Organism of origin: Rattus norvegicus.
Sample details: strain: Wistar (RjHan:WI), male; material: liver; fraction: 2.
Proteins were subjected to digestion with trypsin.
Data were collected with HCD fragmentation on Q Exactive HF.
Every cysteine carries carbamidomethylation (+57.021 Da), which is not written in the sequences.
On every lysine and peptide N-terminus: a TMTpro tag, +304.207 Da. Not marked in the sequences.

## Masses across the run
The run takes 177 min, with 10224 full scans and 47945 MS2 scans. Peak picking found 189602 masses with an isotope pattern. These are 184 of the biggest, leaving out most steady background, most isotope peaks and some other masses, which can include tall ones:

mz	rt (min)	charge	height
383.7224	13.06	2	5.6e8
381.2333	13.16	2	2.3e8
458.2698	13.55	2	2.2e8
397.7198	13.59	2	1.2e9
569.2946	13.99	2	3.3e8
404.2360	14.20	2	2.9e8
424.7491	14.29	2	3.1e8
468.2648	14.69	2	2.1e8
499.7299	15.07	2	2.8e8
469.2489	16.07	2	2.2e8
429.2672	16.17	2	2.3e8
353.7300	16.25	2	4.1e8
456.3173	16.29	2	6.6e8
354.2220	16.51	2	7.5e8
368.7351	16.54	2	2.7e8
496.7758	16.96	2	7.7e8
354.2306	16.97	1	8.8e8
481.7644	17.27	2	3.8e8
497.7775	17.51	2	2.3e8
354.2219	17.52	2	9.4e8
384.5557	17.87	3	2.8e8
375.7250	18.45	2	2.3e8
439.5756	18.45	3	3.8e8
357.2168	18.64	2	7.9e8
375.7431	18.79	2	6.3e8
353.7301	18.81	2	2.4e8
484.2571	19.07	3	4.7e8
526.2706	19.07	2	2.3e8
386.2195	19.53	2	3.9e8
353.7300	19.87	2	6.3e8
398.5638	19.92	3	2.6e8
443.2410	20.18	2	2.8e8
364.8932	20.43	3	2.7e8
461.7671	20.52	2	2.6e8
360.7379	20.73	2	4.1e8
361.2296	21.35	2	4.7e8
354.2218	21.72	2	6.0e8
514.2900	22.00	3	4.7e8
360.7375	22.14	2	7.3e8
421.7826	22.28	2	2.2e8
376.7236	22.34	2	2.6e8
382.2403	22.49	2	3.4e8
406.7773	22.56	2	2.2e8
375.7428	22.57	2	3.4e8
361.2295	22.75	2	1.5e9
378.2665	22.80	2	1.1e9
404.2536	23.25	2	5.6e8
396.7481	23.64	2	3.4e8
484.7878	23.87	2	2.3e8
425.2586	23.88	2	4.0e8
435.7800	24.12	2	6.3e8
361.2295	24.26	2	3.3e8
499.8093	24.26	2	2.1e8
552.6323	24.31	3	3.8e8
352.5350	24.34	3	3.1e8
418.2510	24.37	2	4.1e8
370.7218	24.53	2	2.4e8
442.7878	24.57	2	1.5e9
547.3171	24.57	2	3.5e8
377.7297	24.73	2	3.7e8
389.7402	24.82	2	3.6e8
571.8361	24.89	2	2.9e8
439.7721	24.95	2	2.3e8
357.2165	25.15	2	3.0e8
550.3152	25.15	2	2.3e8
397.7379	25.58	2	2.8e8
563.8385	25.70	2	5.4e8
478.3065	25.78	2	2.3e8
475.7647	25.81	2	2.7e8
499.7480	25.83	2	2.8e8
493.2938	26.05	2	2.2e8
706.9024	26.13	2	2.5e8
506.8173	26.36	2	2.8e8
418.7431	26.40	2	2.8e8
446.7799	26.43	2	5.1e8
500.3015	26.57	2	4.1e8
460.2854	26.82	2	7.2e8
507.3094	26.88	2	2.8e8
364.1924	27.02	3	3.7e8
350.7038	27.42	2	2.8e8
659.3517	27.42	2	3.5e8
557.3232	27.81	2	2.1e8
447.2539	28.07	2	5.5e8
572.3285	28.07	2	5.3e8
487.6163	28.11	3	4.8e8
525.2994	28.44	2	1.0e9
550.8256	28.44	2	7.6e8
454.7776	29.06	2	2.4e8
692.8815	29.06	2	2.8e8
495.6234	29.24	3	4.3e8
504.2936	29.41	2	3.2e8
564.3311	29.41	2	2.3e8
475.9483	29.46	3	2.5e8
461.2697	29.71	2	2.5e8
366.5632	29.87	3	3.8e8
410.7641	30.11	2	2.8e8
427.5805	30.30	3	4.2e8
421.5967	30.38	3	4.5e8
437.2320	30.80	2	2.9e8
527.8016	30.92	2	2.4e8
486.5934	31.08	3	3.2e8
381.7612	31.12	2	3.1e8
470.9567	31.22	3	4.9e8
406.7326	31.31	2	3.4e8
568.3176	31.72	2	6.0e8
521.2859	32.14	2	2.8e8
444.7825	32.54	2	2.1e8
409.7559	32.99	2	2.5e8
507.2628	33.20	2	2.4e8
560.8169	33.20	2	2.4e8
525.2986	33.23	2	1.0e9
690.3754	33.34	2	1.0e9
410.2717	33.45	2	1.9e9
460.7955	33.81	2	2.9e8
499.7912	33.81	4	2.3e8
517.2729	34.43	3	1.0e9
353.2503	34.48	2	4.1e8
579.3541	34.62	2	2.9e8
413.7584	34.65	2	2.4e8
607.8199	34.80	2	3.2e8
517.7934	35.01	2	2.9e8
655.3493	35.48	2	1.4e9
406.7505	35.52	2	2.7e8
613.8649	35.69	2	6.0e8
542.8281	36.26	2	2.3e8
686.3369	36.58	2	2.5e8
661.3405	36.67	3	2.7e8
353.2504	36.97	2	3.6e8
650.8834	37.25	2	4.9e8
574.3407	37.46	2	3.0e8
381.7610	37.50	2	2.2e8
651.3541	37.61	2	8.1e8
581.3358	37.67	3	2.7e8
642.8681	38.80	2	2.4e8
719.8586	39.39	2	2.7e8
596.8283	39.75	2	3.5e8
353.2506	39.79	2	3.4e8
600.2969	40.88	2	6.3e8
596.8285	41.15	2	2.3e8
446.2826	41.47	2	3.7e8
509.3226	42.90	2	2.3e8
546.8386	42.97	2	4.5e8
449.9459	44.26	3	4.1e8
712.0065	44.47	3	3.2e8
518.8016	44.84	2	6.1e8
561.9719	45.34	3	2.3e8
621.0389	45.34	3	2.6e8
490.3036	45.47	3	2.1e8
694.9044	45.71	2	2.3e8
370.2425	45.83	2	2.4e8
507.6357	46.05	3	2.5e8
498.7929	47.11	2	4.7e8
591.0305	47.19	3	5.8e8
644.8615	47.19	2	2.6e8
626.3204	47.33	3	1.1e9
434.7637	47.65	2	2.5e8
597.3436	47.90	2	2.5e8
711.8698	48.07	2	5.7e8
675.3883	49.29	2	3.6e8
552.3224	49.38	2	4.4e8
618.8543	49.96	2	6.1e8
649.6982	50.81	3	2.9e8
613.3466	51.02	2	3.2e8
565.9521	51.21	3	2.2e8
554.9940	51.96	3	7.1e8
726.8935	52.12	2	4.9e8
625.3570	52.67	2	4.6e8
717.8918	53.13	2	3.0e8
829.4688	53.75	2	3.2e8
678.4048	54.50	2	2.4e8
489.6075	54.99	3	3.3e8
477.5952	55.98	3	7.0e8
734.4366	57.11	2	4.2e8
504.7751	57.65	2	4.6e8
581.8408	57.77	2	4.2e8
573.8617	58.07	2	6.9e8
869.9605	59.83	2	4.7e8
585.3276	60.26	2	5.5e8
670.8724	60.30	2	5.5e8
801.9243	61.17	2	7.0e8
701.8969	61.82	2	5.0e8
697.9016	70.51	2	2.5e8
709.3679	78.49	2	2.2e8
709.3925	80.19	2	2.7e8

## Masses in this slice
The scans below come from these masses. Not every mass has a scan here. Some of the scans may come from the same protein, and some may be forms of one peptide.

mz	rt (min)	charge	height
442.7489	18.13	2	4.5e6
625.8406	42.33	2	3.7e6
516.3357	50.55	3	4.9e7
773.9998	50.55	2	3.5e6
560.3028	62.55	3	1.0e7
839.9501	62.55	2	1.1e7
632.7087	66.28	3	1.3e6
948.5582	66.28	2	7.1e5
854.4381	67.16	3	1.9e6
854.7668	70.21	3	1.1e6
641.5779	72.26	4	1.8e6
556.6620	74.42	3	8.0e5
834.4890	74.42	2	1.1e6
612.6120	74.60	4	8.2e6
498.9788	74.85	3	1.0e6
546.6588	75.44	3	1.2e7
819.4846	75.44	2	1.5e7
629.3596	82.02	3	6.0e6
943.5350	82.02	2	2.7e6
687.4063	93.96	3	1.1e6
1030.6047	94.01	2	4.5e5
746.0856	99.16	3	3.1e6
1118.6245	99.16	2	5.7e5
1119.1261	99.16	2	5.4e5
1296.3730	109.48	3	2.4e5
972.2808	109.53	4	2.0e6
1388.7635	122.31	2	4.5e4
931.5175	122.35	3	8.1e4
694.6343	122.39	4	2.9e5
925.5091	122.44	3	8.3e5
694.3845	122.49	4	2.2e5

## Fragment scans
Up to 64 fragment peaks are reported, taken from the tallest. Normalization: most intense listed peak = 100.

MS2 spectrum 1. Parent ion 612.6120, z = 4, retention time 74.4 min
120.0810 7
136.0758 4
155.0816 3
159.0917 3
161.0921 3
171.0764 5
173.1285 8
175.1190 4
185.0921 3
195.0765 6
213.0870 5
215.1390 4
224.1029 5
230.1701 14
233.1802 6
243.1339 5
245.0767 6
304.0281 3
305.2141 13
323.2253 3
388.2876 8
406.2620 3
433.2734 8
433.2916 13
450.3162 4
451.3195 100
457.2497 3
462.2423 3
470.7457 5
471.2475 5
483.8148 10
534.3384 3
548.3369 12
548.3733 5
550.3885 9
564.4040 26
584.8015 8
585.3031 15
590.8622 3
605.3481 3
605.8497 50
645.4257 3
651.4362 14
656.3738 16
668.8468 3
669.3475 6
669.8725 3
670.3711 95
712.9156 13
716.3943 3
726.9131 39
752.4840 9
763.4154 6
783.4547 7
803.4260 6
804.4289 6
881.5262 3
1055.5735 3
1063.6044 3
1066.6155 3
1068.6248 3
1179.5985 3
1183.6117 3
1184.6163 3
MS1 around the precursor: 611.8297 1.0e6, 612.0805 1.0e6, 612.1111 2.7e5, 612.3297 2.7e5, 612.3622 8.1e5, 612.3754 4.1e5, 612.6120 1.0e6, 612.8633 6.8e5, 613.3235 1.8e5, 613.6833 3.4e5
Possible identities:
#1 QKTEDELLETSLK selected as M+1 (0.99)
Source protein: Carboxylesterase 1D (Ces1d, P16303)
Fragment ions: y1 at 451.3195, b6++ at 670.3711, b5++ at 605.8497, b7++ at 726.9131, y2 at 564.4040, y3 at 651.4362, b2++ at 433.2916, intact tag at 305.2141, b4++ at 548.3369, b3++ at 483.8148, y4 at 752.4840, b1 at 433.2734, b8++ at 783.4547, internal-ED at 245.0767, internal-DELL at 471.2475, internal-EL at 243.1339, internal-EL-CO at 215.1390, y5 at 881.5262

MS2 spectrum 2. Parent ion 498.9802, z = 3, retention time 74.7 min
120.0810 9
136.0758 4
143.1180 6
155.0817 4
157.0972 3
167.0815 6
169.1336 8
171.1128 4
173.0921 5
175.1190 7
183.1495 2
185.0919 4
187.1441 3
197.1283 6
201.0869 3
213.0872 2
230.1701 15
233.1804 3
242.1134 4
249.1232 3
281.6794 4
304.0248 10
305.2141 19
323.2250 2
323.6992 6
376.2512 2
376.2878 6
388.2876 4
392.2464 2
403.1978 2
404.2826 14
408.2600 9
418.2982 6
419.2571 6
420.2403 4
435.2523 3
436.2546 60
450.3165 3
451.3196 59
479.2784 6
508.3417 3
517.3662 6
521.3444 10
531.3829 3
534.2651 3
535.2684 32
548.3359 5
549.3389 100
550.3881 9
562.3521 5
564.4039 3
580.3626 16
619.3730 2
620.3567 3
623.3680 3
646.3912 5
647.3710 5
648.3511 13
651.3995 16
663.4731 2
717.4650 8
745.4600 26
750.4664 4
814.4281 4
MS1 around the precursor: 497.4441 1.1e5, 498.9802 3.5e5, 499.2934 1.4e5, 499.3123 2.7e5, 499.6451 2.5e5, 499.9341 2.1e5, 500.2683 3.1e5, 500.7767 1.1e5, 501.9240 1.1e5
Possible identities:
#1 MIPVVAEK (0.99)
Source protein: Carboxylesterase 1D (Ces1d, P16303)
Fragment ions: b2 at 549.3389, b1 at 436.2546, y1 at 451.3196, b4 at 745.4600, intact tag at 305.2141, y2 at 580.3626, y3 at 651.3995, a2 at 521.3444, a1 at 408.2600, internal-PV-CO at 169.1336, a4 at 717.4650, internal-PV at 197.1283, internal-VA-CO at 143.1180, y2-H2O at 562.3521, internal-AE-CO at 173.0921, b3 at 646.3912, y4 at 750.4664, y2-H2O++ at 281.6794, internal-VA at 171.1128, internal-AE at 201.0869

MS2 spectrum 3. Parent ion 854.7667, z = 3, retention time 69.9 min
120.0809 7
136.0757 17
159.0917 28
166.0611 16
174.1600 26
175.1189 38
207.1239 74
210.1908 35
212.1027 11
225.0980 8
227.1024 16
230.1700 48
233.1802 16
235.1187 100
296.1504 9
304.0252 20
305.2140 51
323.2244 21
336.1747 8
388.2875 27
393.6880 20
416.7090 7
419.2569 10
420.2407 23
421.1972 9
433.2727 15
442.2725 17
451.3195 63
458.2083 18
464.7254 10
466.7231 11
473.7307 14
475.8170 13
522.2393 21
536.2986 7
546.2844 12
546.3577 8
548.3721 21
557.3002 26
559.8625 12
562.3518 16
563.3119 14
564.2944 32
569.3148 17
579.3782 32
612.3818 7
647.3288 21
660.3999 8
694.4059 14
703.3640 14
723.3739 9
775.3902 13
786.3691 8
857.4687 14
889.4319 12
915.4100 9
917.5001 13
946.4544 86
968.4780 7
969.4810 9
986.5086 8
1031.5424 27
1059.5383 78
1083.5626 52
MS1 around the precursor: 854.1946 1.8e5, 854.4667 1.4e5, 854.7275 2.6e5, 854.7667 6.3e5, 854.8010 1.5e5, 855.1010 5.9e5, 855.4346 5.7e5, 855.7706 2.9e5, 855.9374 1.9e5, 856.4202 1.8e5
Possible identities:
#1 N[+0.9840]GSPNGGGLPHWPEYDQK (0.80)
#2 NGSPN[+0.9840]GGGLPHWPEYDQK (0.15)
Source protein: a variant or close relative of Carboxylesterase 1D (Ces1d, P16303)
Fragment ions (first sequence): b8 at 946.4544, b9 at 1059.5383, y1 at 451.3195, y6 at 1083.5626, intact tag at 305.2140, y2 at 579.3782, b3 at 564.2944, imm. W at 159.0917, a9 at 1031.5424, b1 at 420.2407, b11++ at 647.3288, imm. Y at 136.0757, y2-NH3 at 562.3518, y4 at 857.4687, y3 at 694.4059, b5 at 775.3902, b7 at 889.4319, b3-H2O at 546.2844, internal-PHW at 421.1972, y5-NH3 at 969.4810, y5 at 986.5086, a3 at 536.2986

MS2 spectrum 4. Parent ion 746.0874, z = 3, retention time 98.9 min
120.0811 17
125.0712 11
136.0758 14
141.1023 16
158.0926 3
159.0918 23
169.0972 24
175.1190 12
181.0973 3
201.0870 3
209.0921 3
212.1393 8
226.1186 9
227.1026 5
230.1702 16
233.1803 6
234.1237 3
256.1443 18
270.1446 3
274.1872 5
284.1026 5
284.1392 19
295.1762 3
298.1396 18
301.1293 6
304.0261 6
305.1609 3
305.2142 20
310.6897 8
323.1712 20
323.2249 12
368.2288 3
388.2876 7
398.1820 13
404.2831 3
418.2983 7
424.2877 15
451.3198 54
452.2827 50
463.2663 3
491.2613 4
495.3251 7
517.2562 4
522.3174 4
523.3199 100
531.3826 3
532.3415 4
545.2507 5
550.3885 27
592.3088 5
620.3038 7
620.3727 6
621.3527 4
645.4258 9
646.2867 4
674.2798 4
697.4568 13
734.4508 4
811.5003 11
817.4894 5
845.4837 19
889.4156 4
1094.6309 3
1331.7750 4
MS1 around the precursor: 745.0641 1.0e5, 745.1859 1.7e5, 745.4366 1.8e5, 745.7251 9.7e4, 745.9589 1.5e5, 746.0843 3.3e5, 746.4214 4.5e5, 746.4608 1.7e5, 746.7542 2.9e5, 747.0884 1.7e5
Possible identities:
#1 FAPPQPAEPWNFVK (0.99)
Source protein: Carboxylesterase 1D (Ces1d, P16303)
Fragment ions: b2 at 523.3199, y1 at 451.3198, b1 at 452.2827, y2 at 550.3885, internal-AP at 169.0972, imm. W at 159.0918, internal-PPQ at 323.1712, intact tag at 305.2142, internal-PW at 284.1392, b5 at 845.4837, internal-PW-CO at 256.1443, internal-PAE at 298.1396, imm. F at 120.0811, internal-AP-CO at 141.1023, a1 at 424.2877, internal-PWN at 398.1820, y3 at 697.4568, y4 at 811.5003, internal-PQ at 226.1186, internal-PPQPAE at 620.3038, a2 at 495.3251, internal-WN at 301.1293, b3 at 620.3727, internal-PWNF at 545.2507, a5 at 817.4894, internal-EP at 227.1026, internal-PPQPA at 491.2613, internal-AE at 201.0870, y6 at 1094.6309, internal-EP-H2O at 209.0921

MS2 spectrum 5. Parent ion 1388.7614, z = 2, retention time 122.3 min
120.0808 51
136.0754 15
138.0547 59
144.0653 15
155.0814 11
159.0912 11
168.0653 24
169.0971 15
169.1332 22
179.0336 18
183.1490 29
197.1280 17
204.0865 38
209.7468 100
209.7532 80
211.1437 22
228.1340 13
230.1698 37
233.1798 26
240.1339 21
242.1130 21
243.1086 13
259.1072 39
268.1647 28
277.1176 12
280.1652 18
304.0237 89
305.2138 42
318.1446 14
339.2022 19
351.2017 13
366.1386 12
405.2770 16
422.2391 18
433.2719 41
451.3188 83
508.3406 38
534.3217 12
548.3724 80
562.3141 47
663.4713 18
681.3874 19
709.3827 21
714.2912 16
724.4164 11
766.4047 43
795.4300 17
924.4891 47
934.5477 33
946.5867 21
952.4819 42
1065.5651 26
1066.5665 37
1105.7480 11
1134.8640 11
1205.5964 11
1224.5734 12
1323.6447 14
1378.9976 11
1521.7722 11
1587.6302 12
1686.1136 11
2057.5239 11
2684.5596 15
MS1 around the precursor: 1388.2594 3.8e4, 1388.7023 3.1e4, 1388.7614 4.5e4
Possible identities:
#1 QEFGWIIPTLMGYPLSEGK selected as M+2 (0.99)
Source protein: Carboxylesterase 1D (Ces1d, P16303)
Fragment ions: y1 at 451.3188, imm. F at 120.0808, a5 at 924.4891, b2 at 562.3141, b4 at 766.4047, intact tag at 305.2138, b5 at 952.4819, b1 at 433.2719, y2 at 508.3406, b6 isotope at 1066.5665, y6 at 934.5477, b6 at 1065.5651, b3 at 709.3827, a3 at 681.3874, a1 at 405.2770, imm. Y at 136.0754, internal-GYP at 318.1446, a2 at 534.3217, y4 at 724.4164, imm. W at 159.0912

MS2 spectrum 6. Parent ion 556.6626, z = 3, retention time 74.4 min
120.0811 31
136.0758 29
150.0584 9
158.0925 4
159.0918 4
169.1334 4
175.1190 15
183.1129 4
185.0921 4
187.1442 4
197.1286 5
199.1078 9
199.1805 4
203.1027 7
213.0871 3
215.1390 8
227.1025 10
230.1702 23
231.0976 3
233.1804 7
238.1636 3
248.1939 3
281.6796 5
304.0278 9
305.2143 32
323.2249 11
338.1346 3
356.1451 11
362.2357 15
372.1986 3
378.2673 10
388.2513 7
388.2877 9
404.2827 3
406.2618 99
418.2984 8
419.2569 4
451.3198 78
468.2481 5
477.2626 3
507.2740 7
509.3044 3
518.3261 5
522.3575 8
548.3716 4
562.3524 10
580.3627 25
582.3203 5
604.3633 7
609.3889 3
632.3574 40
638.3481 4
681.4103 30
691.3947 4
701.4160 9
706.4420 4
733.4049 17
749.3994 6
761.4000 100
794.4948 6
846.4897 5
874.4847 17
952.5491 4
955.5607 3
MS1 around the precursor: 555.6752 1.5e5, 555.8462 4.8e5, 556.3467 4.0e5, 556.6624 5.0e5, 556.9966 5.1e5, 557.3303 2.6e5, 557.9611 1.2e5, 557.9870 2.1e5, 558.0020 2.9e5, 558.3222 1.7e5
Possible identities:
#1 TPEEILTEK (0.99)
Source protein: a variant or close relative of Carboxylesterase 1D (Ces1d, P16303)
Fragment ions: b4 at 761.4000, b1 at 406.2618, y1 at 451.3198, b3 at 632.3574, intact tag at 305.2143, y3 at 681.4103, y2 at 580.3627, b5 at 874.4847, a4 at 733.4049, internal-PEE at 356.1451, y2-H2O at 562.3524, internal-PE at 227.1025, a1 at 378.2673, internal-PE-CO at 199.1078, internal-LT at 215.1390, internal-TE-CO at 203.1027, a3 at 604.3633, y4 at 794.4948, internal-LT-H2O at 197.1286, a5 at 846.4897, y2-H2O++ at 281.6796, internal-LT-CO at 187.1442, internal-TE at 231.0976, internal-PEE-H2O at 338.1346, internal-TE-H2O at 213.0871

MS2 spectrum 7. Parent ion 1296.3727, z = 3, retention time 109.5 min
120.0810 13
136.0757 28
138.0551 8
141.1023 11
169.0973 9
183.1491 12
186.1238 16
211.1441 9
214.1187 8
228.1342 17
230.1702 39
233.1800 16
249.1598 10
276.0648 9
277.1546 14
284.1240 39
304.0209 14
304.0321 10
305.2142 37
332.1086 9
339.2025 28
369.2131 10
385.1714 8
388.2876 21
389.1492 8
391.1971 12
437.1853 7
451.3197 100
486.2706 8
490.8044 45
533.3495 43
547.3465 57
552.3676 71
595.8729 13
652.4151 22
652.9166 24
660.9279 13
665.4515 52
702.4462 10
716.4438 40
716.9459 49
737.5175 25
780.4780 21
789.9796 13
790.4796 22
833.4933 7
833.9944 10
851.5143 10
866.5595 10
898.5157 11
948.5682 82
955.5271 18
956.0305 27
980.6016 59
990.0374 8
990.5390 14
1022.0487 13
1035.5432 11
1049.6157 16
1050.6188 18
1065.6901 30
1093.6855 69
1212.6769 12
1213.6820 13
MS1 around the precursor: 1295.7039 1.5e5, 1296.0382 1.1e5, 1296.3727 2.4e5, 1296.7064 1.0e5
Possible identities:
#1 KENIPLQFSEDCLYLNVYTPADLTK selected as M+3 (0.95)
Source protein: Carboxylesterase 1D (Ces1d, P16303)
Fragment ions: y1 at 451.3197, y6 at 948.5682, y2 at 552.3676, b4 at 1093.6855, b3 at 980.6016, b4++ at 547.3465, y3 at 665.4515, b7++ isotope at 716.9459, b3++ at 490.8044, b7++ at 716.4438, internal-PAD at 284.1240, intact tag at 305.2142, a4 at 1065.6901, imm. Y at 136.0757, internal-PLQ at 339.2025, b11++ isotope at 956.0305, b1 at 737.5175, b6++ isotope at 652.9166, b6++ at 652.4151, b8++ isotope at 790.4796, y4 at 780.4780, y7 isotope at 1050.6188, b11++ at 955.5271, internal-NI at 228.1342, internal-NV-CO at 186.1238, y7 at 1049.6157, internal-LY at 277.1546, b5++ at 595.8729, b8++ at 789.9796, y8 isotope at 1213.6820, imm. F at 120.0810, internal-YLN at 391.1971, internal-IP-CO at 183.1491, y8 at 1212.6769, b12++ at 1035.5432, internal-PA-CO at 141.1023, b2 at 866.5595, b9++ isotope at 833.9944, internal-LY-CO at 249.1598, y5 at 851.5143, internal-DC at 276.0648, internal-PA at 169.0973, internal-IP at 211.1441, internal-SED at 332.1086, internal-NV at 214.1187, internal-PLQF at 486.2706, internal-DCL at 389.1492, internal-TPAD at 385.1714, b9++ at 833.4933, internal-CLY at 437.1853

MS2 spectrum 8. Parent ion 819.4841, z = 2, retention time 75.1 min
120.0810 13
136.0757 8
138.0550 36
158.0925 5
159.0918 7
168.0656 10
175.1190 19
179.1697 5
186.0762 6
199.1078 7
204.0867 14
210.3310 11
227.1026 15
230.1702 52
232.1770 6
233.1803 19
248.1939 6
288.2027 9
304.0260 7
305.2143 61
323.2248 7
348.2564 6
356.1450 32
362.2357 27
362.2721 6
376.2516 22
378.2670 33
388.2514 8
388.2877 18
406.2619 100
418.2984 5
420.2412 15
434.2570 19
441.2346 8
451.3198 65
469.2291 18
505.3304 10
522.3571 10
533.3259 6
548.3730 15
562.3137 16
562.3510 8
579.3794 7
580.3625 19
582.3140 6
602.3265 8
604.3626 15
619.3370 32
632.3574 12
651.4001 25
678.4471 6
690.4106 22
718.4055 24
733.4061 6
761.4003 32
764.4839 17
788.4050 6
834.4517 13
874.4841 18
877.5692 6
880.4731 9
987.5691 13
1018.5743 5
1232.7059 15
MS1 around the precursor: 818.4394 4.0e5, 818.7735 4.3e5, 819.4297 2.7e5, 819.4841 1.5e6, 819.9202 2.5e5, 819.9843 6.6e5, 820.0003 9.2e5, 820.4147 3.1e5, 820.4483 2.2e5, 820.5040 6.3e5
Possible identities:
#1 TPEEILAEK (0.99)
Source protein: Carboxylesterase 1D (Ces1d, P16303)
Fragment ions: b1 at 406.2619, y1 at 451.3198, intact tag at 305.2143, a1 at 378.2670, b4 at 761.4003, internal-PEE at 356.1450, y3 at 651.4001, y2 at 580.3625, b5 at 874.4841, internal-PEEI at 469.2291, y4 at 764.4839, a3 at 604.3626, y8 at 1232.7059, b6 at 987.5691, b3 at 632.3574, y2-H2O at 562.3510, a4 at 733.4061, y5 at 877.5692, internal-PEEIL at 582.3140

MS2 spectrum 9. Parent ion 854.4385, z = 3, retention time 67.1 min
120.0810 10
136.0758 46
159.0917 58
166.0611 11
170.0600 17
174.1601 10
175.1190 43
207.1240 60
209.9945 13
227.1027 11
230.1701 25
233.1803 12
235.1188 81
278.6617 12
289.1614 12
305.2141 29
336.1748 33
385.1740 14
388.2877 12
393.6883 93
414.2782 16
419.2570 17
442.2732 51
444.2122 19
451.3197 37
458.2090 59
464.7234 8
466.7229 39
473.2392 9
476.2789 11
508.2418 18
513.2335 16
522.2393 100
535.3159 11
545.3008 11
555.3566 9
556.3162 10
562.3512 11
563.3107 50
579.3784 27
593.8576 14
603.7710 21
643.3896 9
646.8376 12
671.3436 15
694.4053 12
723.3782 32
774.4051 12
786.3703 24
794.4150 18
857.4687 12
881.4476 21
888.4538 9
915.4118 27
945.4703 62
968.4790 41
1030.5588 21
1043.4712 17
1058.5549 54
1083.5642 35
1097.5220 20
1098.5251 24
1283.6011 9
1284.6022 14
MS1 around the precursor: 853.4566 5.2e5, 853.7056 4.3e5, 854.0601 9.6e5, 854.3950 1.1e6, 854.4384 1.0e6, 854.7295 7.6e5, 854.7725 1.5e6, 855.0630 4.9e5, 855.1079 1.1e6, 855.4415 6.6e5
Possible identities:
#1 NGSPNGGGLPHWPEYDQK (0.99)
Source protein: a variant or close relative of Carboxylesterase 1D (Ces1d, P16303)
Fragment ions: b8 at 945.4703, imm. W at 159.0917, b9 at 1058.5549, b3 at 563.3107, imm. Y at 136.0758, y1 at 451.3197, y6 at 1083.5642, intact tag at 305.2141, y2 at 579.3784, a9 at 1030.5588, b1 at 419.2570, b11++ at 646.8376, y3 at 694.4053, y4 at 857.4687, b5 at 774.4051, b3-H2O at 545.3008, b2 at 476.2789, a3 at 535.3159, y2-NH3 at 562.3512, b7 at 888.4538

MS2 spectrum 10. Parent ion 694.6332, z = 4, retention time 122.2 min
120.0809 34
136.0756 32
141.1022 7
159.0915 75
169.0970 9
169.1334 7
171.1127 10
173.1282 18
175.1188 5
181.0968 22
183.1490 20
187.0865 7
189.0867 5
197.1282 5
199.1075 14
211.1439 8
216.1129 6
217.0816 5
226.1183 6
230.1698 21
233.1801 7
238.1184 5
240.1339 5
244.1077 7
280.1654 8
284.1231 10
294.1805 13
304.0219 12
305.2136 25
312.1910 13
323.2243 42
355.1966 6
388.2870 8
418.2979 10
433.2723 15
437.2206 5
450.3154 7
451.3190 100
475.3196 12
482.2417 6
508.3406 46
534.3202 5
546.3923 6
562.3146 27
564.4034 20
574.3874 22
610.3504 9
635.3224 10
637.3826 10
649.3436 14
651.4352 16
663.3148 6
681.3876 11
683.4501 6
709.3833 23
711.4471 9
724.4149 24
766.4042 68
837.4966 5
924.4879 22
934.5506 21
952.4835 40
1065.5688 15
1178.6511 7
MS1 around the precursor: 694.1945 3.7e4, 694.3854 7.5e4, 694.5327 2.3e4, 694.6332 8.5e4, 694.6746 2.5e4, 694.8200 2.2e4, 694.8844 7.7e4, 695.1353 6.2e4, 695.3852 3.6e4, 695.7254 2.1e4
Possible identities:
#1 QEFGWIIPTLMGYPLSEGK selected as M+1 (0.99)
Source protein: Carboxylesterase 1D (Ces1d, P16303)
Fragment ions: y1 at 451.3190, imm. W at 159.0915, b4 at 766.4042, y2 at 508.3406, b5 at 952.4835, imm. F at 120.0809, imm. Y at 136.0756, b2 at 562.3146, intact tag at 305.2136, y4 at 724.4149, b3 at 709.3833, a5 at 924.4879, internal-PT-H2O at 181.0968, y6 at 934.5506, internal-IP-CO at 183.1490, b1 at 433.2723, b6 at 1065.5688, internal-PT at 199.1075, internal-IPT-H2O at 294.1805, internal-IPT at 312.1910, a3 at 681.3876, internal-PT-CO at 171.1127, y3 at 637.3826, internal-IP at 211.1439, internal-GW at 244.1077, b7 at 1178.6511, internal-PTLMGY at 663.3148, internal-GW-CO at 216.1129, internal-SE at 217.0816, a2 at 534.3202, y5 at 837.4966, internal-SE-CO at 189.0867

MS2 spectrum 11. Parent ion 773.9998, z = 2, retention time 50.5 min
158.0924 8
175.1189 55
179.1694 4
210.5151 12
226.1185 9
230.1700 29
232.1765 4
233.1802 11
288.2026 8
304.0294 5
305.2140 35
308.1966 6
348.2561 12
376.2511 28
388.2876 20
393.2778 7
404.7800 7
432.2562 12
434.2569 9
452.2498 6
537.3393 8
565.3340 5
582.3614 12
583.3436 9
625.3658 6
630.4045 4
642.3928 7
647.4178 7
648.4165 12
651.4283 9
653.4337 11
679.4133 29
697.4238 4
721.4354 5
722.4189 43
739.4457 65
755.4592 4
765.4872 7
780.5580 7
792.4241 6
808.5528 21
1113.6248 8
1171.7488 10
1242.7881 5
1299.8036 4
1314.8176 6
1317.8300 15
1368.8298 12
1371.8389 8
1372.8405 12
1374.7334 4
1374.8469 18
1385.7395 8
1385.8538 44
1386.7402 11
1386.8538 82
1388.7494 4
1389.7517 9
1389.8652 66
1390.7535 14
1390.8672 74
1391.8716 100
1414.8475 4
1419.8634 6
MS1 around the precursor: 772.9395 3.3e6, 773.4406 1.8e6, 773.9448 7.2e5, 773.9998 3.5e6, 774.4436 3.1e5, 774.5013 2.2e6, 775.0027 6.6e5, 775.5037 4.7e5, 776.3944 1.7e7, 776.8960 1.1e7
Possible identities:
#1 AKPPLGSLR (0.99)
Source protein: Carboxylesterase 1D (Ces1d, P16303) (or a close relative)
Fragment ions: y7 at 739.4457, y1 at 175.1189, y7-NH3 at 722.4189, intact tag at 305.2140, b1 at 376.2511, b2 at 808.5528, a1 at 348.2561, y4 at 432.2562, y8 at 1171.7488, y1-NH3 at 158.0924, y2 at 288.2026, precursor-NH3++ at 765.4872, y6 at 642.3928, a2 at 780.5580, y6-NH3 at 625.3658, internal-PPLGS at 452.2498, internal-PPL at 308.1966, internal-PPLGSL at 565.3340, y7-H2O at 721.4354, b7++ at 630.4045

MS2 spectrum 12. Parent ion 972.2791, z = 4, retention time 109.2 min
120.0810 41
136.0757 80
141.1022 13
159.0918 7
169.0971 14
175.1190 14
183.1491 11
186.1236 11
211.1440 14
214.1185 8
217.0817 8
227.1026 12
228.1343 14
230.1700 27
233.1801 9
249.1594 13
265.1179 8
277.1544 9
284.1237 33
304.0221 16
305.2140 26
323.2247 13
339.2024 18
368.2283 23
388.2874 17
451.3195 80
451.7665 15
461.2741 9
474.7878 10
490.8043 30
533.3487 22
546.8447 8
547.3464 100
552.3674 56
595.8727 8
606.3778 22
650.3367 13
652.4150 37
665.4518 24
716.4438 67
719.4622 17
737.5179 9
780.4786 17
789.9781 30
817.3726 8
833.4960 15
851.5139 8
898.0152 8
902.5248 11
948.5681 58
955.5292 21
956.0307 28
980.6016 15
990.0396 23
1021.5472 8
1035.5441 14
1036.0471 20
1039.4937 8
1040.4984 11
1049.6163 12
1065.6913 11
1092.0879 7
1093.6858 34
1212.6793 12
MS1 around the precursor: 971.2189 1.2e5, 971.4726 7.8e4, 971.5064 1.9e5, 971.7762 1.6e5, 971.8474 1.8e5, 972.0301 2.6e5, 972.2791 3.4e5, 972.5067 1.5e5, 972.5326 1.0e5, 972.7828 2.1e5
Possible identities:
#1 KENIPLQFSEDCLYLNVYTPADLTK selected as M+2 (0.60)
#2 KENIPLQFSEDCLYLN[+0.9840]VYTPADLTK selected as M+1 (0.35)
Source protein: Carboxylesterase 1D (Ces1d, P16303)
Fragment ions (first sequence): b4++ at 547.3464, imm. Y at 136.0757, y1 at 451.3195, b7++ at 716.4438, y6 at 948.5681, y2 at 552.3674, imm. F at 120.0810, b6++ at 652.4150, b4 at 1093.6858, internal-PAD at 284.1237, b3++ at 490.8043, b8++ at 789.9781, b11++ isotope at 956.0307, intact tag at 305.2140, y3 at 665.4518, b11++ at 955.5292, b12++ isotope at 1036.0471, internal-PLQ at 339.2024, y4 at 780.4786, b3 at 980.6016, b9++ at 833.4960, b12++ at 1035.5441, internal-NI at 228.1343, internal-PA at 169.0971, internal-IP at 211.1440, internal-LY-CO at 249.1594, internal-PA-CO at 141.1022, y8 at 1212.6793, y7 at 1049.6163, internal-IP-CO at 183.1491, internal-NV-CO at 186.1236, a4 at 1065.6913, y6++ at 474.7878, internal-LY at 277.1544, b1 at 737.5179, internal-YT at 265.1179, y5 at 851.5139, internal-SE at 217.0817, internal-NV at 214.1185, b10++ at 898.0152, b5++ at 595.8727, b13++ at 1092.0879

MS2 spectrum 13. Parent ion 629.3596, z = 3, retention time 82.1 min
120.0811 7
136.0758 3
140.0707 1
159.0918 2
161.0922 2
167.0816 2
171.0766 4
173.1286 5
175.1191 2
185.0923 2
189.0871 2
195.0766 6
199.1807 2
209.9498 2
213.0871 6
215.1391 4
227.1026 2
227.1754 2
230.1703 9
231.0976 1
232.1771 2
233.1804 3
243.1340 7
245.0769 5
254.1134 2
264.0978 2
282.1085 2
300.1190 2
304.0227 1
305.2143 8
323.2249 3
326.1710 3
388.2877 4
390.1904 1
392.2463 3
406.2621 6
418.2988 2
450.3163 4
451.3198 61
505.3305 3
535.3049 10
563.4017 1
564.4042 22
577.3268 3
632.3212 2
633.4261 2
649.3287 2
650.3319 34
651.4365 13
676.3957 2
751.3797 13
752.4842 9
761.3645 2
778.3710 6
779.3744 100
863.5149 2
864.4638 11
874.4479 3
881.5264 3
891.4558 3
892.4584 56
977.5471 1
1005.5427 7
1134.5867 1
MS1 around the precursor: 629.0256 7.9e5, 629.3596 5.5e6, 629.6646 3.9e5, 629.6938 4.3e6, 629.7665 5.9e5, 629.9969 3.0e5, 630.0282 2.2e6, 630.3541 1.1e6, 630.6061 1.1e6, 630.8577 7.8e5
Possible identities:
#1 TEDELLETSLK (0.99)
Source protein: Carboxylesterase 1D (Ces1d, P16303)
Fragment ions: b4 at 779.3744, y1 at 451.3198, b5 at 892.4584, b3 at 650.3319, y2 at 564.4042, a4 at 751.3797, y3 at 651.4365, a5 at 864.4638, b2 at 535.3049, y4 at 752.4842, intact tag at 305.2143, internal-EL at 243.1340, b6 at 1005.5427, b1 at 406.2621, internal-ET-H2O at 213.0871, internal-ED at 245.0769, internal-TS-H2O at 171.0766, internal-EL-CO at 215.1391, y5 at 881.5264, b5-H2O at 874.4479, b4-H2O at 761.3645, internal-LL-CO at 199.1807, internal-TS-CO at 161.0922, y5-H2O at 863.5149, b3-H2O at 632.3212, internal-LL at 227.1754, internal-TS at 189.0871, y3-H2O at 633.4261, a6 at 977.5471, internal-ET at 231.0976, b7 at 1134.5867

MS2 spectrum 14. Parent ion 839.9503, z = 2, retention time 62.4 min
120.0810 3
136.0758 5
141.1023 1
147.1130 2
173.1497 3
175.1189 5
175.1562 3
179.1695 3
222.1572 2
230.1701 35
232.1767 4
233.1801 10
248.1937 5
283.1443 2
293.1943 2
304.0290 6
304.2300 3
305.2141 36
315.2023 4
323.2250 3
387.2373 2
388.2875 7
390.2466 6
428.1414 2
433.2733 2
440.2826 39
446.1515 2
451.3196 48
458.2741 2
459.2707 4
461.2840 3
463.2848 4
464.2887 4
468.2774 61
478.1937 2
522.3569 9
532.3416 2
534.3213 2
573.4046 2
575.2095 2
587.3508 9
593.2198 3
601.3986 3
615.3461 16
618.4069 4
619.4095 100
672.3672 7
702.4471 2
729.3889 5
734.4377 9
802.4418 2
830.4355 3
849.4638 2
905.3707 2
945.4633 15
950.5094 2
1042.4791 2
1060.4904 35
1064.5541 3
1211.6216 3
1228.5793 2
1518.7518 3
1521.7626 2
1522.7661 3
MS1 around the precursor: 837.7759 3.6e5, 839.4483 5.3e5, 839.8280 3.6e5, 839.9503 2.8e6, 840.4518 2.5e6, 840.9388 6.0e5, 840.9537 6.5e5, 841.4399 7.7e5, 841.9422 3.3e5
Possible identities:
#1 YFGGTDDPAK (0.99)
Source protein: Carboxylesterase 1D (Ces1d, P16303)
Fragment ions: y3 at 619.4095, b1 at 468.2774, y1 at 451.3196, a1 at 440.2826, intact tag at 305.2141, b7 at 1060.4904, b2 at 615.3461, b6 at 945.4633, a2 at 587.3508, y4 at 734.4377, y2 at 522.3569, b3 at 672.3672, b4 at 729.3889, imm. Y at 136.0758, y8 at 1064.5541, y3-H2O at 601.3986, b5 at 830.4355, imm. F at 120.0810, y9 at 1211.6216, b9 at 1228.5793, b7-H2O at 1042.4791, y5 at 849.4638, a5 at 802.4418, y6 at 950.5094

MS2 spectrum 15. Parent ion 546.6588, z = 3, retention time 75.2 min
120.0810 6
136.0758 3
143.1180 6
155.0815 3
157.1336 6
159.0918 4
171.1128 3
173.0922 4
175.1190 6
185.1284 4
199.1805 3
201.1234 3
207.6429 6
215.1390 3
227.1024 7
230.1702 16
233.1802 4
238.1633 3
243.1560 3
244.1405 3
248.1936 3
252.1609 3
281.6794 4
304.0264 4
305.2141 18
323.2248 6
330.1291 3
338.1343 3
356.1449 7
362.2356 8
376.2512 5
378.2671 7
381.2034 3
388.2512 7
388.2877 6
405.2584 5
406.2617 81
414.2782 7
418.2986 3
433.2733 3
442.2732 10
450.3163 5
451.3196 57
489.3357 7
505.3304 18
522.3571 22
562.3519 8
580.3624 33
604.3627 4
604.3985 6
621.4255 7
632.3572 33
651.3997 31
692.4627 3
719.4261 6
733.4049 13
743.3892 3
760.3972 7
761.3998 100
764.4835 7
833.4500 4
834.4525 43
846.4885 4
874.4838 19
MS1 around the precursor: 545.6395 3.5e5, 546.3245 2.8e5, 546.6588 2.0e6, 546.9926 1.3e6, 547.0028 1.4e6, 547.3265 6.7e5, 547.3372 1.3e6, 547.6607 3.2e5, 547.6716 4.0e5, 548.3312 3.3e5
Same neutral mass as scan 8, at another charge and at about the same time. The peaks in common include scan 8's b1, b3, b4, b5, y1, y2, y3 and y4.
Possible identities:
#1 TPEEILAEK (0.99)
Source protein: Carboxylesterase 1D (Ces1d, P16303)
Fragment ions: b4 at 761.3998, b1 at 406.2617, y1 at 451.3196, y2 at 580.3624, b3 at 632.3572, y3 at 651.3997, b5 at 874.4838, intact tag at 305.2141, a4 at 733.4049, y2-H2O at 562.3519, a1 at 378.2671, internal-PEE at 356.1449, internal-PE at 227.1024, y4 at 764.4835, internal-LA-CO at 157.1336, a5 at 846.4885, internal-LA at 185.1284, y2-H2O++ at 281.6794, a3 at 604.3627, internal-PEE-H2O at 338.1343, b4-H2O at 743.3892

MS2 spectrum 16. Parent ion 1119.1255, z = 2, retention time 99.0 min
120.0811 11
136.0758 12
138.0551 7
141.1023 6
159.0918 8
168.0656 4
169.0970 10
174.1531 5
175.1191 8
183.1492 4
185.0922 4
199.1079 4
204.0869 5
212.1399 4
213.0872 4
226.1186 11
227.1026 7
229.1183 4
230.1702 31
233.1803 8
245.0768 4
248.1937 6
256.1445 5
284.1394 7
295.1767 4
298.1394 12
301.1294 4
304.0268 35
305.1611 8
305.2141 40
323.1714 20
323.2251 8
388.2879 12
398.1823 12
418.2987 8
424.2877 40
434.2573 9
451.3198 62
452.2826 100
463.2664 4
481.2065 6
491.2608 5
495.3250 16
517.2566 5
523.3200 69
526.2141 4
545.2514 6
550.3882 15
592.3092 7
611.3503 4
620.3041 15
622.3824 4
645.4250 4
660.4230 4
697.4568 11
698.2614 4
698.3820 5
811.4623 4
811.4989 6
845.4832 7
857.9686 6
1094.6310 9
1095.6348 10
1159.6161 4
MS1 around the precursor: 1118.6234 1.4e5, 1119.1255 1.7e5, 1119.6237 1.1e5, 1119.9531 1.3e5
Possible identities:
#1 FAPPQPAEPWNFVK selected as M+1 (0.99)
Source protein: Carboxylesterase 1D (Ces1d, P16303)
Fragment ions: b1 at 452.2826, b2 at 523.3200, y1 at 451.3198, a1 at 424.2877, intact tag at 305.2141, internal-PPQ at 323.1714, a2 at 495.3250, internal-PPQPAE at 620.3041, y2 at 550.3882, internal-PWN at 398.1823, internal-PAE at 298.1394, internal-PQ at 226.1186, imm. F at 120.0811, y3 at 697.4568, internal-AP at 169.0970, y6 isotope at 1095.6348, y6 at 1094.6310, imm. W at 159.0918, internal-EP at 227.1026, internal-PW at 284.1394, b5 at 845.4832, internal-AP-CO at 141.1023, internal-PWNF at 545.2514, y4 at 811.4989, internal-PW-CO at 256.1445, internal-PPQPA at 491.2608, internal-EP-CO at 199.1079, internal-WN at 301.1294

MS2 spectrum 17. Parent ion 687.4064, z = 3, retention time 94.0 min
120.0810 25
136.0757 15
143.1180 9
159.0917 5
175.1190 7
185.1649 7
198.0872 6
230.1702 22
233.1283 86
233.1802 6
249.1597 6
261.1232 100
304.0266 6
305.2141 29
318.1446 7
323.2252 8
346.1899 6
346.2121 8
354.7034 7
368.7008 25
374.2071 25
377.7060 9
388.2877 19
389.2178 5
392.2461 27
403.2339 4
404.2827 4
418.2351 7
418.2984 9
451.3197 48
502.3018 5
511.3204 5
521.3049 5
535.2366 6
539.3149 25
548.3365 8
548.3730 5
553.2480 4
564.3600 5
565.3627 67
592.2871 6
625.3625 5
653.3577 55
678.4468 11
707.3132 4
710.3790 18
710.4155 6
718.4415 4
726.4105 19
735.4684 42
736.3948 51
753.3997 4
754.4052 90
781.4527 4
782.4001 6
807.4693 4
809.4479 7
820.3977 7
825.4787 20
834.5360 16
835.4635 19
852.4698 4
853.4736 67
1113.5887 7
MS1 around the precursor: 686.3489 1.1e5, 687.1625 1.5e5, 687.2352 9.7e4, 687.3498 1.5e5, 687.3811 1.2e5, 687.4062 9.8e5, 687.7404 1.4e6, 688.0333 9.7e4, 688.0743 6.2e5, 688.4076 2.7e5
Possible identities:
#1 SFNTVPYIVGINK (0.99)
Source protein: Carboxylesterase 1D (Ces1d, P16303)
Fragment ions: internal-PY at 261.1232, b4 at 754.4052, internal-PY-CO at 233.1283, b5 at 853.4736, y2 at 565.3627, b3 at 653.3577, b4-H2O at 736.3948, y1 at 451.3197, y4 at 735.4684, intact tag at 305.2141, b1 at 392.2461, imm. F at 120.0810, b2 at 539.3149, internal-PYI at 374.2071, a5 at 825.4787, b5-H2O at 835.4635, a4 at 726.4105, y5 at 834.5360, imm. Y at 136.0757, y3 at 678.4468, y2-NH3 at 548.3365, b7 at 1113.5887, a2 at 511.3204, a3 at 625.3625, b2-H2O at 521.3049, y4-NH3 at 718.4415

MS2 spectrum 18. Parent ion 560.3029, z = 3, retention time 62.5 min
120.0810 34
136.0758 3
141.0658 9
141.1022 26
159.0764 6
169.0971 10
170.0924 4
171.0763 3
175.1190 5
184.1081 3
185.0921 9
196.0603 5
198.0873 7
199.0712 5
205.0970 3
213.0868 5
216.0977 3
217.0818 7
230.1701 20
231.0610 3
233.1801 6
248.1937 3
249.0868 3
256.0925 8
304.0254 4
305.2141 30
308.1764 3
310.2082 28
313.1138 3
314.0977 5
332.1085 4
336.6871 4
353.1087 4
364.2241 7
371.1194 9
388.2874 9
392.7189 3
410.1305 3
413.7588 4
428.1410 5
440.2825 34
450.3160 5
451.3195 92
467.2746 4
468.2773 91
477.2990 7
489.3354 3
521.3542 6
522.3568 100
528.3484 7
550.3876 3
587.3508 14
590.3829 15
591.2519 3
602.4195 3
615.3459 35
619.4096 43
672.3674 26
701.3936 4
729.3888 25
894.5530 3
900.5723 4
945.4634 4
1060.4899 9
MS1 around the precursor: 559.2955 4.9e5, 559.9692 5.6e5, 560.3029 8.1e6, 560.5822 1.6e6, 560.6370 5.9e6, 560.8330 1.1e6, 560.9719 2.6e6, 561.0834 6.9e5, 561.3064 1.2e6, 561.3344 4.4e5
Same neutral mass as scan 14, at another charge and at about the same time. The peaks in common include scan 14's b2, b3, b4, b6, b7, y1, y2 and y3.
Possible identities:
#1 YFGGTDDPAK (0.99)
Source protein: Carboxylesterase 1D (Ces1d, P16303)
Fragment ions: y2 at 522.3568, y1 at 451.3195, b1 at 468.2773, y3 at 619.4096, b2 at 615.3459, a1 at 440.2825, imm. F at 120.0810, intact tag at 305.2141, y3++ at 310.2082, b3 at 672.3674, internal-PA-CO at 141.1022, b4 at 729.3888, a2 at 587.3508, internal-PA at 169.0971, b7 at 1060.4899, internal-DP-CO at 185.0921, internal-GT-H2O at 141.0658, internal-GGT-H2O at 198.0873, internal-TD at 217.0818, internal-GT at 159.0764, internal-TD-H2O at 199.0712, internal-DP at 213.0868, internal-TDD-H2O at 314.0977, b6 at 945.4634, internal-TDD at 332.1085, a4 at 701.3936, internal-FG at 205.0970, imm. Y at 136.0758, internal-DD at 231.0610, internal-GGT at 216.0977

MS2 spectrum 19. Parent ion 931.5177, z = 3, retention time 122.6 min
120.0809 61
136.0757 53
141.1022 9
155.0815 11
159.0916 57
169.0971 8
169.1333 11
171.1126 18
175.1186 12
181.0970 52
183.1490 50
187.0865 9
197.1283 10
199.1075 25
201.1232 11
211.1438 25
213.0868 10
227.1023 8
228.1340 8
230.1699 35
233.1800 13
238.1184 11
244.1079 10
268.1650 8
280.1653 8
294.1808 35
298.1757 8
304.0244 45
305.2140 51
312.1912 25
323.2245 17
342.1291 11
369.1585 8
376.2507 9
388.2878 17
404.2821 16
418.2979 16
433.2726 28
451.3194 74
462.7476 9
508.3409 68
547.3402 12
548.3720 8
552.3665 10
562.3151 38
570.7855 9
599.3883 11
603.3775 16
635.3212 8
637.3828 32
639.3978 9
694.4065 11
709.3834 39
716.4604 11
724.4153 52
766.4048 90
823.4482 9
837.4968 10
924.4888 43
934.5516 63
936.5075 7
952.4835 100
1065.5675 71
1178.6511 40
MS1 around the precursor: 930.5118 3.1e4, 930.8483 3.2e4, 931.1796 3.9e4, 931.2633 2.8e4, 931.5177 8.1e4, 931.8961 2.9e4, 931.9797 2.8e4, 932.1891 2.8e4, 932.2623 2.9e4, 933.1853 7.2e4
Possible identities:
#1 QEFGWIIPTLM[+15.9949]GYPLSEGK selected as M+2 (0.90)
Source protein: Carboxylesterase 1D (Ces1d, P16303)
Fragment ions: b5 at 952.4835, b4 at 766.4048, y1 at 451.3194, b6 at 1065.5675, y2 at 508.3409, y6 at 934.5516, imm. F at 120.0809, imm. W at 159.0916, imm. Y at 136.0757, y4 at 724.4153, internal-PT-H2O at 181.0970, intact tag at 305.2140, internal-IP-CO at 183.1490, a5 at 924.4888, b7 at 1178.6511, b3 at 709.3834, b2 at 562.3151, internal-IPT-H2O at 294.1808, y3 at 637.3828, b1 at 433.2726, internal-IP at 211.1438, internal-IPT at 312.1912, internal-PT at 199.1075, internal-PT-CO at 171.1126, internal-LS at 201.1232, y5 at 837.4968, internal-GW at 244.1079, internal-PLS-H2O at 280.1653, internal-PLS at 298.1757

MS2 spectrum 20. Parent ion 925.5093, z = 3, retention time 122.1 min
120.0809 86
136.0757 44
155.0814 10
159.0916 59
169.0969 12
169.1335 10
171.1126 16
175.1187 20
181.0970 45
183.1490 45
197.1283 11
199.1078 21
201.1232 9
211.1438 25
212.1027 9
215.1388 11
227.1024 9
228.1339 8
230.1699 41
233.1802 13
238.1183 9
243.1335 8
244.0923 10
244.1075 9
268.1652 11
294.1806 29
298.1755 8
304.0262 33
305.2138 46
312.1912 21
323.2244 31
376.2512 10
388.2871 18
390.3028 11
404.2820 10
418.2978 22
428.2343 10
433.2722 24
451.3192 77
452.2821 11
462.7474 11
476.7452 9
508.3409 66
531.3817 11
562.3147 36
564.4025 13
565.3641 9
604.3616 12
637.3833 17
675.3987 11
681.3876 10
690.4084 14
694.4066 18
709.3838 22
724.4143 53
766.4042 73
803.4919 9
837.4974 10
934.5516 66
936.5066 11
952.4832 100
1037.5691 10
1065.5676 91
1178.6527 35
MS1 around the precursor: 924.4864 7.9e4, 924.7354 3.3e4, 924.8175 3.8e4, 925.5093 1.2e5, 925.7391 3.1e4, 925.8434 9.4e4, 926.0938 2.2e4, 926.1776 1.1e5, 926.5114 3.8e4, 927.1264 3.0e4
Possible identities:
#1 QEFGWIIPTLMGYPLSEGK (0.99)
Source protein: Carboxylesterase 1D (Ces1d, P16303)
Fragment ions: b5 at 952.4832, b6 at 1065.5676, imm. F at 120.0809, y1 at 451.3192, b4 at 766.4042, y6 at 934.5516, y2 at 508.3409, imm. W at 159.0916, y4 at 724.4143, intact tag at 305.2138, internal-PT-H2O at 181.0970, internal-IP-CO at 183.1490, imm. Y at 136.0757, b2 at 562.3147, b7 at 1178.6527, internal-IPT-H2O at 294.1806, internal-IP at 211.1438, b1 at 433.2722, b3 at 709.3838, internal-PT at 199.1078, internal-IPT at 312.1912, y3 at 637.3833, internal-PT-CO at 171.1126, internal-TL-H2O at 197.1283, internal-TL at 215.1388, a3 at 681.3876, y5 at 837.4974, a6 at 1037.5691, internal-GW at 244.1075, internal-LS at 201.1232, internal-PLS at 298.1755

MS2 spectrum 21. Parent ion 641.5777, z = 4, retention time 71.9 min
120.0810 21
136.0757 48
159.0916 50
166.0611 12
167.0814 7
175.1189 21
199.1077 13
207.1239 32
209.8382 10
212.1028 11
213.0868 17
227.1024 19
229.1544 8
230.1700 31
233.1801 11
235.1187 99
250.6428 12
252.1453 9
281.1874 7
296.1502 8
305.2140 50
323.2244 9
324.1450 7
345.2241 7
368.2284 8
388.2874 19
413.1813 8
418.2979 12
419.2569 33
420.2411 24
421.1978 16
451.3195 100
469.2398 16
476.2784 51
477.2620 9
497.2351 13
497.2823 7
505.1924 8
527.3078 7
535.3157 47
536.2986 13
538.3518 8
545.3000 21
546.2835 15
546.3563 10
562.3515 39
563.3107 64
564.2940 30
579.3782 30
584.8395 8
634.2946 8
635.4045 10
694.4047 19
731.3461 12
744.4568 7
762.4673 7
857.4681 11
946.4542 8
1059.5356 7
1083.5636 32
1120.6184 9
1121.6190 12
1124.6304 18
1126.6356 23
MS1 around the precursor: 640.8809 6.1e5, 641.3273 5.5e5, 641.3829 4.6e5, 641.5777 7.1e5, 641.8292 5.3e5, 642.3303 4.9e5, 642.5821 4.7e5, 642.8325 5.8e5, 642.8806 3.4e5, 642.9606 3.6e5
Possible identities:
#1 NGSPN[+0.9840]GGGLPHWPEYDQK selected as M+1 (0.85)
#2 none of these (0.15)
Source protein: a variant or close relative of Carboxylesterase 1D (Ces1d, P16303)
Fragment ions: y1 at 451.3195, internal-PH at 235.1187, b3 at 563.3107, b2 at 476.2784, intact tag at 305.2140, imm. W at 159.0916, imm. Y at 136.0757, a3 at 535.3157, y2-NH3 at 562.3515, b1 at 419.2569, internal-PH-CO at 207.1239, y6 at 1083.5636, y2 at 579.3782, b3-H2O at 545.3000, y3 at 694.4047, internal-PE at 227.1024, internal-PN[+0.9840] at 213.0868, internal-PHW at 421.1978, b3-NH3 at 546.2835, internal-PE-CO at 199.1077, internal-PN[+0.9840]GGGL at 497.2351, y4 at 857.4681, internal-PEYD at 505.1924, internal-WPE at 413.1813, b8 at 946.4542, internal-HW-CO at 296.1502, b9 at 1059.5356, internal-HW at 324.1450

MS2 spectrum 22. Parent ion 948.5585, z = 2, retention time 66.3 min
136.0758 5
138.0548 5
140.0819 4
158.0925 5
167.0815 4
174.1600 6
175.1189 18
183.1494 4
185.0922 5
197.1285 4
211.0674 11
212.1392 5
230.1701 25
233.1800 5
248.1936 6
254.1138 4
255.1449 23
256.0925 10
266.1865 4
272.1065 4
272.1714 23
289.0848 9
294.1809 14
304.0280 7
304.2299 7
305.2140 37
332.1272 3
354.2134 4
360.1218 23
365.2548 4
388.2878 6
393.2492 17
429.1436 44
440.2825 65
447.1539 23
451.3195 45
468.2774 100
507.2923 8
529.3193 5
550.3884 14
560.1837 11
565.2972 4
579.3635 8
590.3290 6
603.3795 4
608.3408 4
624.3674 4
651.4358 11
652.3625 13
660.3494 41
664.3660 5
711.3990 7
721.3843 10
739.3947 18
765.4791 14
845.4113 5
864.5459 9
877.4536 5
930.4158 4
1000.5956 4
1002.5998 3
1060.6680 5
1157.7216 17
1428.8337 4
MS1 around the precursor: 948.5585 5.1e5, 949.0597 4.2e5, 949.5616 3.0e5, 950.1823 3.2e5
Possible identities:
#1 YPSSPPVVNTVK (0.99)
Source protein: Carboxylesterase 1D (Ces1d, P16303)
Fragment ions: b1 at 468.2774, a1 at 440.2825, y1 at 451.3195, intact tag at 305.2140, b4 at 739.3947, y8 at 1157.7216, internal-PPVV at 393.2492, y2 at 550.3884, y4 at 765.4791, internal-PPV at 294.1809, b3 at 652.3625, y3 at 651.4358, b4-H2O at 721.3843, y5 at 864.5459, y8++ at 579.3635, internal-PPVVN at 507.2923, a4 at 711.3990, y7 at 1060.6680, imm. Y at 136.0758, internal-PS at 185.0922, y11 at 1428.8337, internal-PPVVNT at 608.3408, a3 at 624.3674, internal-PSSPPV at 565.2972, internal-PS-H2O at 167.0815, internal-PV at 197.1285

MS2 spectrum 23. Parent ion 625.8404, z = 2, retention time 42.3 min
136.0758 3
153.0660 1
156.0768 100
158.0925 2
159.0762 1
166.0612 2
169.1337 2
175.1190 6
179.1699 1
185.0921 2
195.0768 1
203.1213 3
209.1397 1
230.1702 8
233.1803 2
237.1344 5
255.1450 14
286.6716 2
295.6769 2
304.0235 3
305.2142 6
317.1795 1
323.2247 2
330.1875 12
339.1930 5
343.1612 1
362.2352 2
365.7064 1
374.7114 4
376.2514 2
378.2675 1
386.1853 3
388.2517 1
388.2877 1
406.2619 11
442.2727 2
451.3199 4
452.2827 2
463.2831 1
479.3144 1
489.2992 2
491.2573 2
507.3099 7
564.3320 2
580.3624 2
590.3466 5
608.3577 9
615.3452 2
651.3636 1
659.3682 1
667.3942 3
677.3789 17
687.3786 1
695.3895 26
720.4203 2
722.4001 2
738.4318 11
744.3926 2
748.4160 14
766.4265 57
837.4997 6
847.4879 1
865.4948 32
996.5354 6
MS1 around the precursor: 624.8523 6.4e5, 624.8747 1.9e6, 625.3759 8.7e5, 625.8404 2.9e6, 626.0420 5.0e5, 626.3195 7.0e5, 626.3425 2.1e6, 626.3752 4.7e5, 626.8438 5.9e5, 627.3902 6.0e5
Possible identities:
#1 TTTSAVMVH (0.99)
Source protein: Carboxylesterase 1D (Ces1d, P16303)
Fragment ions: y1 at 156.0768, b5 at 766.4265, b6 at 865.4948, b4 at 695.3895, b4-H2O at 677.3789, y2 at 255.1450, b5-H2O at 748.4160, internal-VMV at 330.1875, b1 at 406.2619, a5 at 738.4318, b3 at 608.3577, b2 at 507.3099, intact tag at 305.2142, b7 at 996.5354, a6 at 837.4997, y2-H2O at 237.1344, b3-H2O at 590.3466, a4 at 667.3942, y3 at 386.1853, b2-H2O at 489.2992, a3 at 580.3624, a1 at 378.2675, b6-H2O at 847.4879, internal-SA at 159.0762, a2 at 479.3144

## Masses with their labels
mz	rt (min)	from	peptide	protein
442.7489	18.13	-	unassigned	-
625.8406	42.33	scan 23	TTTSAVMVH	Ces1d
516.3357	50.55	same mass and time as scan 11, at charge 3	AKPPLGSLR	Ces1d (or a close relative)
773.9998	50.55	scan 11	AKPPLGSLR	Ces1d (or a close relative)
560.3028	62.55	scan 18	YFGGTDDPAK	Ces1d
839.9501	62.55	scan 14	YFGGTDDPAK	Ces1d
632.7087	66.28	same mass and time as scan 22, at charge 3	YPSSPPVVNTVK	Ces1d
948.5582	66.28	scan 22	YPSSPPVVNTVK	Ces1d
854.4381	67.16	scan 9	NGSPNGGGLPHWPEYDQK	a variant or close relative of Ces1d
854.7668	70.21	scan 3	N[+0.9840]GSPNGGGLPHWPEYDQK (site uncertain)	a variant or close relative of Ces1d
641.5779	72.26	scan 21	NGSPN[+0.9840]GGGLPHWPEYDQK selected as M+1	a variant or close relative of Ces1d
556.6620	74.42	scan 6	TPEEILTEK	a variant or close relative of Ces1d
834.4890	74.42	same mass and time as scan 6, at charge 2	TPEEILTEK	a variant or close relative of Ces1d
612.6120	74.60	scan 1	QKTEDELLETSLK selected as M+1	Ces1d
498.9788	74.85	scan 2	MIPVVAEK	Ces1d
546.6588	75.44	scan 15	TPEEILAEK	Ces1d
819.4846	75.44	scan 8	TPEEILAEK	Ces1d
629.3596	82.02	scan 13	TEDELLETSLK	Ces1d
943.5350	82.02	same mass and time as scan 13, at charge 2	TEDELLETSLK	Ces1d
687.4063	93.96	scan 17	SFNTVPYIVGINK	Ces1d
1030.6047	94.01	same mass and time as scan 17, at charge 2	SFNTVPYIVGINK	Ces1d
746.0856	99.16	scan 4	FAPPQPAEPWNFVK	Ces1d
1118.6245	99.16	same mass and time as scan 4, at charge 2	FAPPQPAEPWNFVK	Ces1d
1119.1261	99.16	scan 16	FAPPQPAEPWNFVK selected as M+1	Ces1d
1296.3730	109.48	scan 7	KENIPLQFSEDCLYLNVYTPADLTK selected as M+3	Ces1d
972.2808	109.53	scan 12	KENIPLQFSEDCLYLNVYTPADLTK selected as M+2 (uncertain)	Ces1d
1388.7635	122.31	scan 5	QEFGWIIPTLMGYPLSEGK selected as M+2	Ces1d
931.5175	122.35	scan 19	QEFGWIIPTLM[+15.9949]GYPLSEGK selected as M+2	Ces1d
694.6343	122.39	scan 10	QEFGWIIPTLMGYPLSEGK selected as M+1	Ces1d
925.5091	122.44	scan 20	QEFGWIIPTLMGYPLSEGK	Ces1d
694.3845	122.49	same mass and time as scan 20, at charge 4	QEFGWIIPTLMGYPLSEGK	Ces1d

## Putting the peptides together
- Scans 1, 2, 3, 4, 5, 6, 7, 8, 9, 10, 11, 12, 13, 14, 15, 16, 17, 18, 19, 20, 21, 22 and 23: 14 peptides of Carboxylesterase 1D (Ces1d, P16303) or of its close relatives.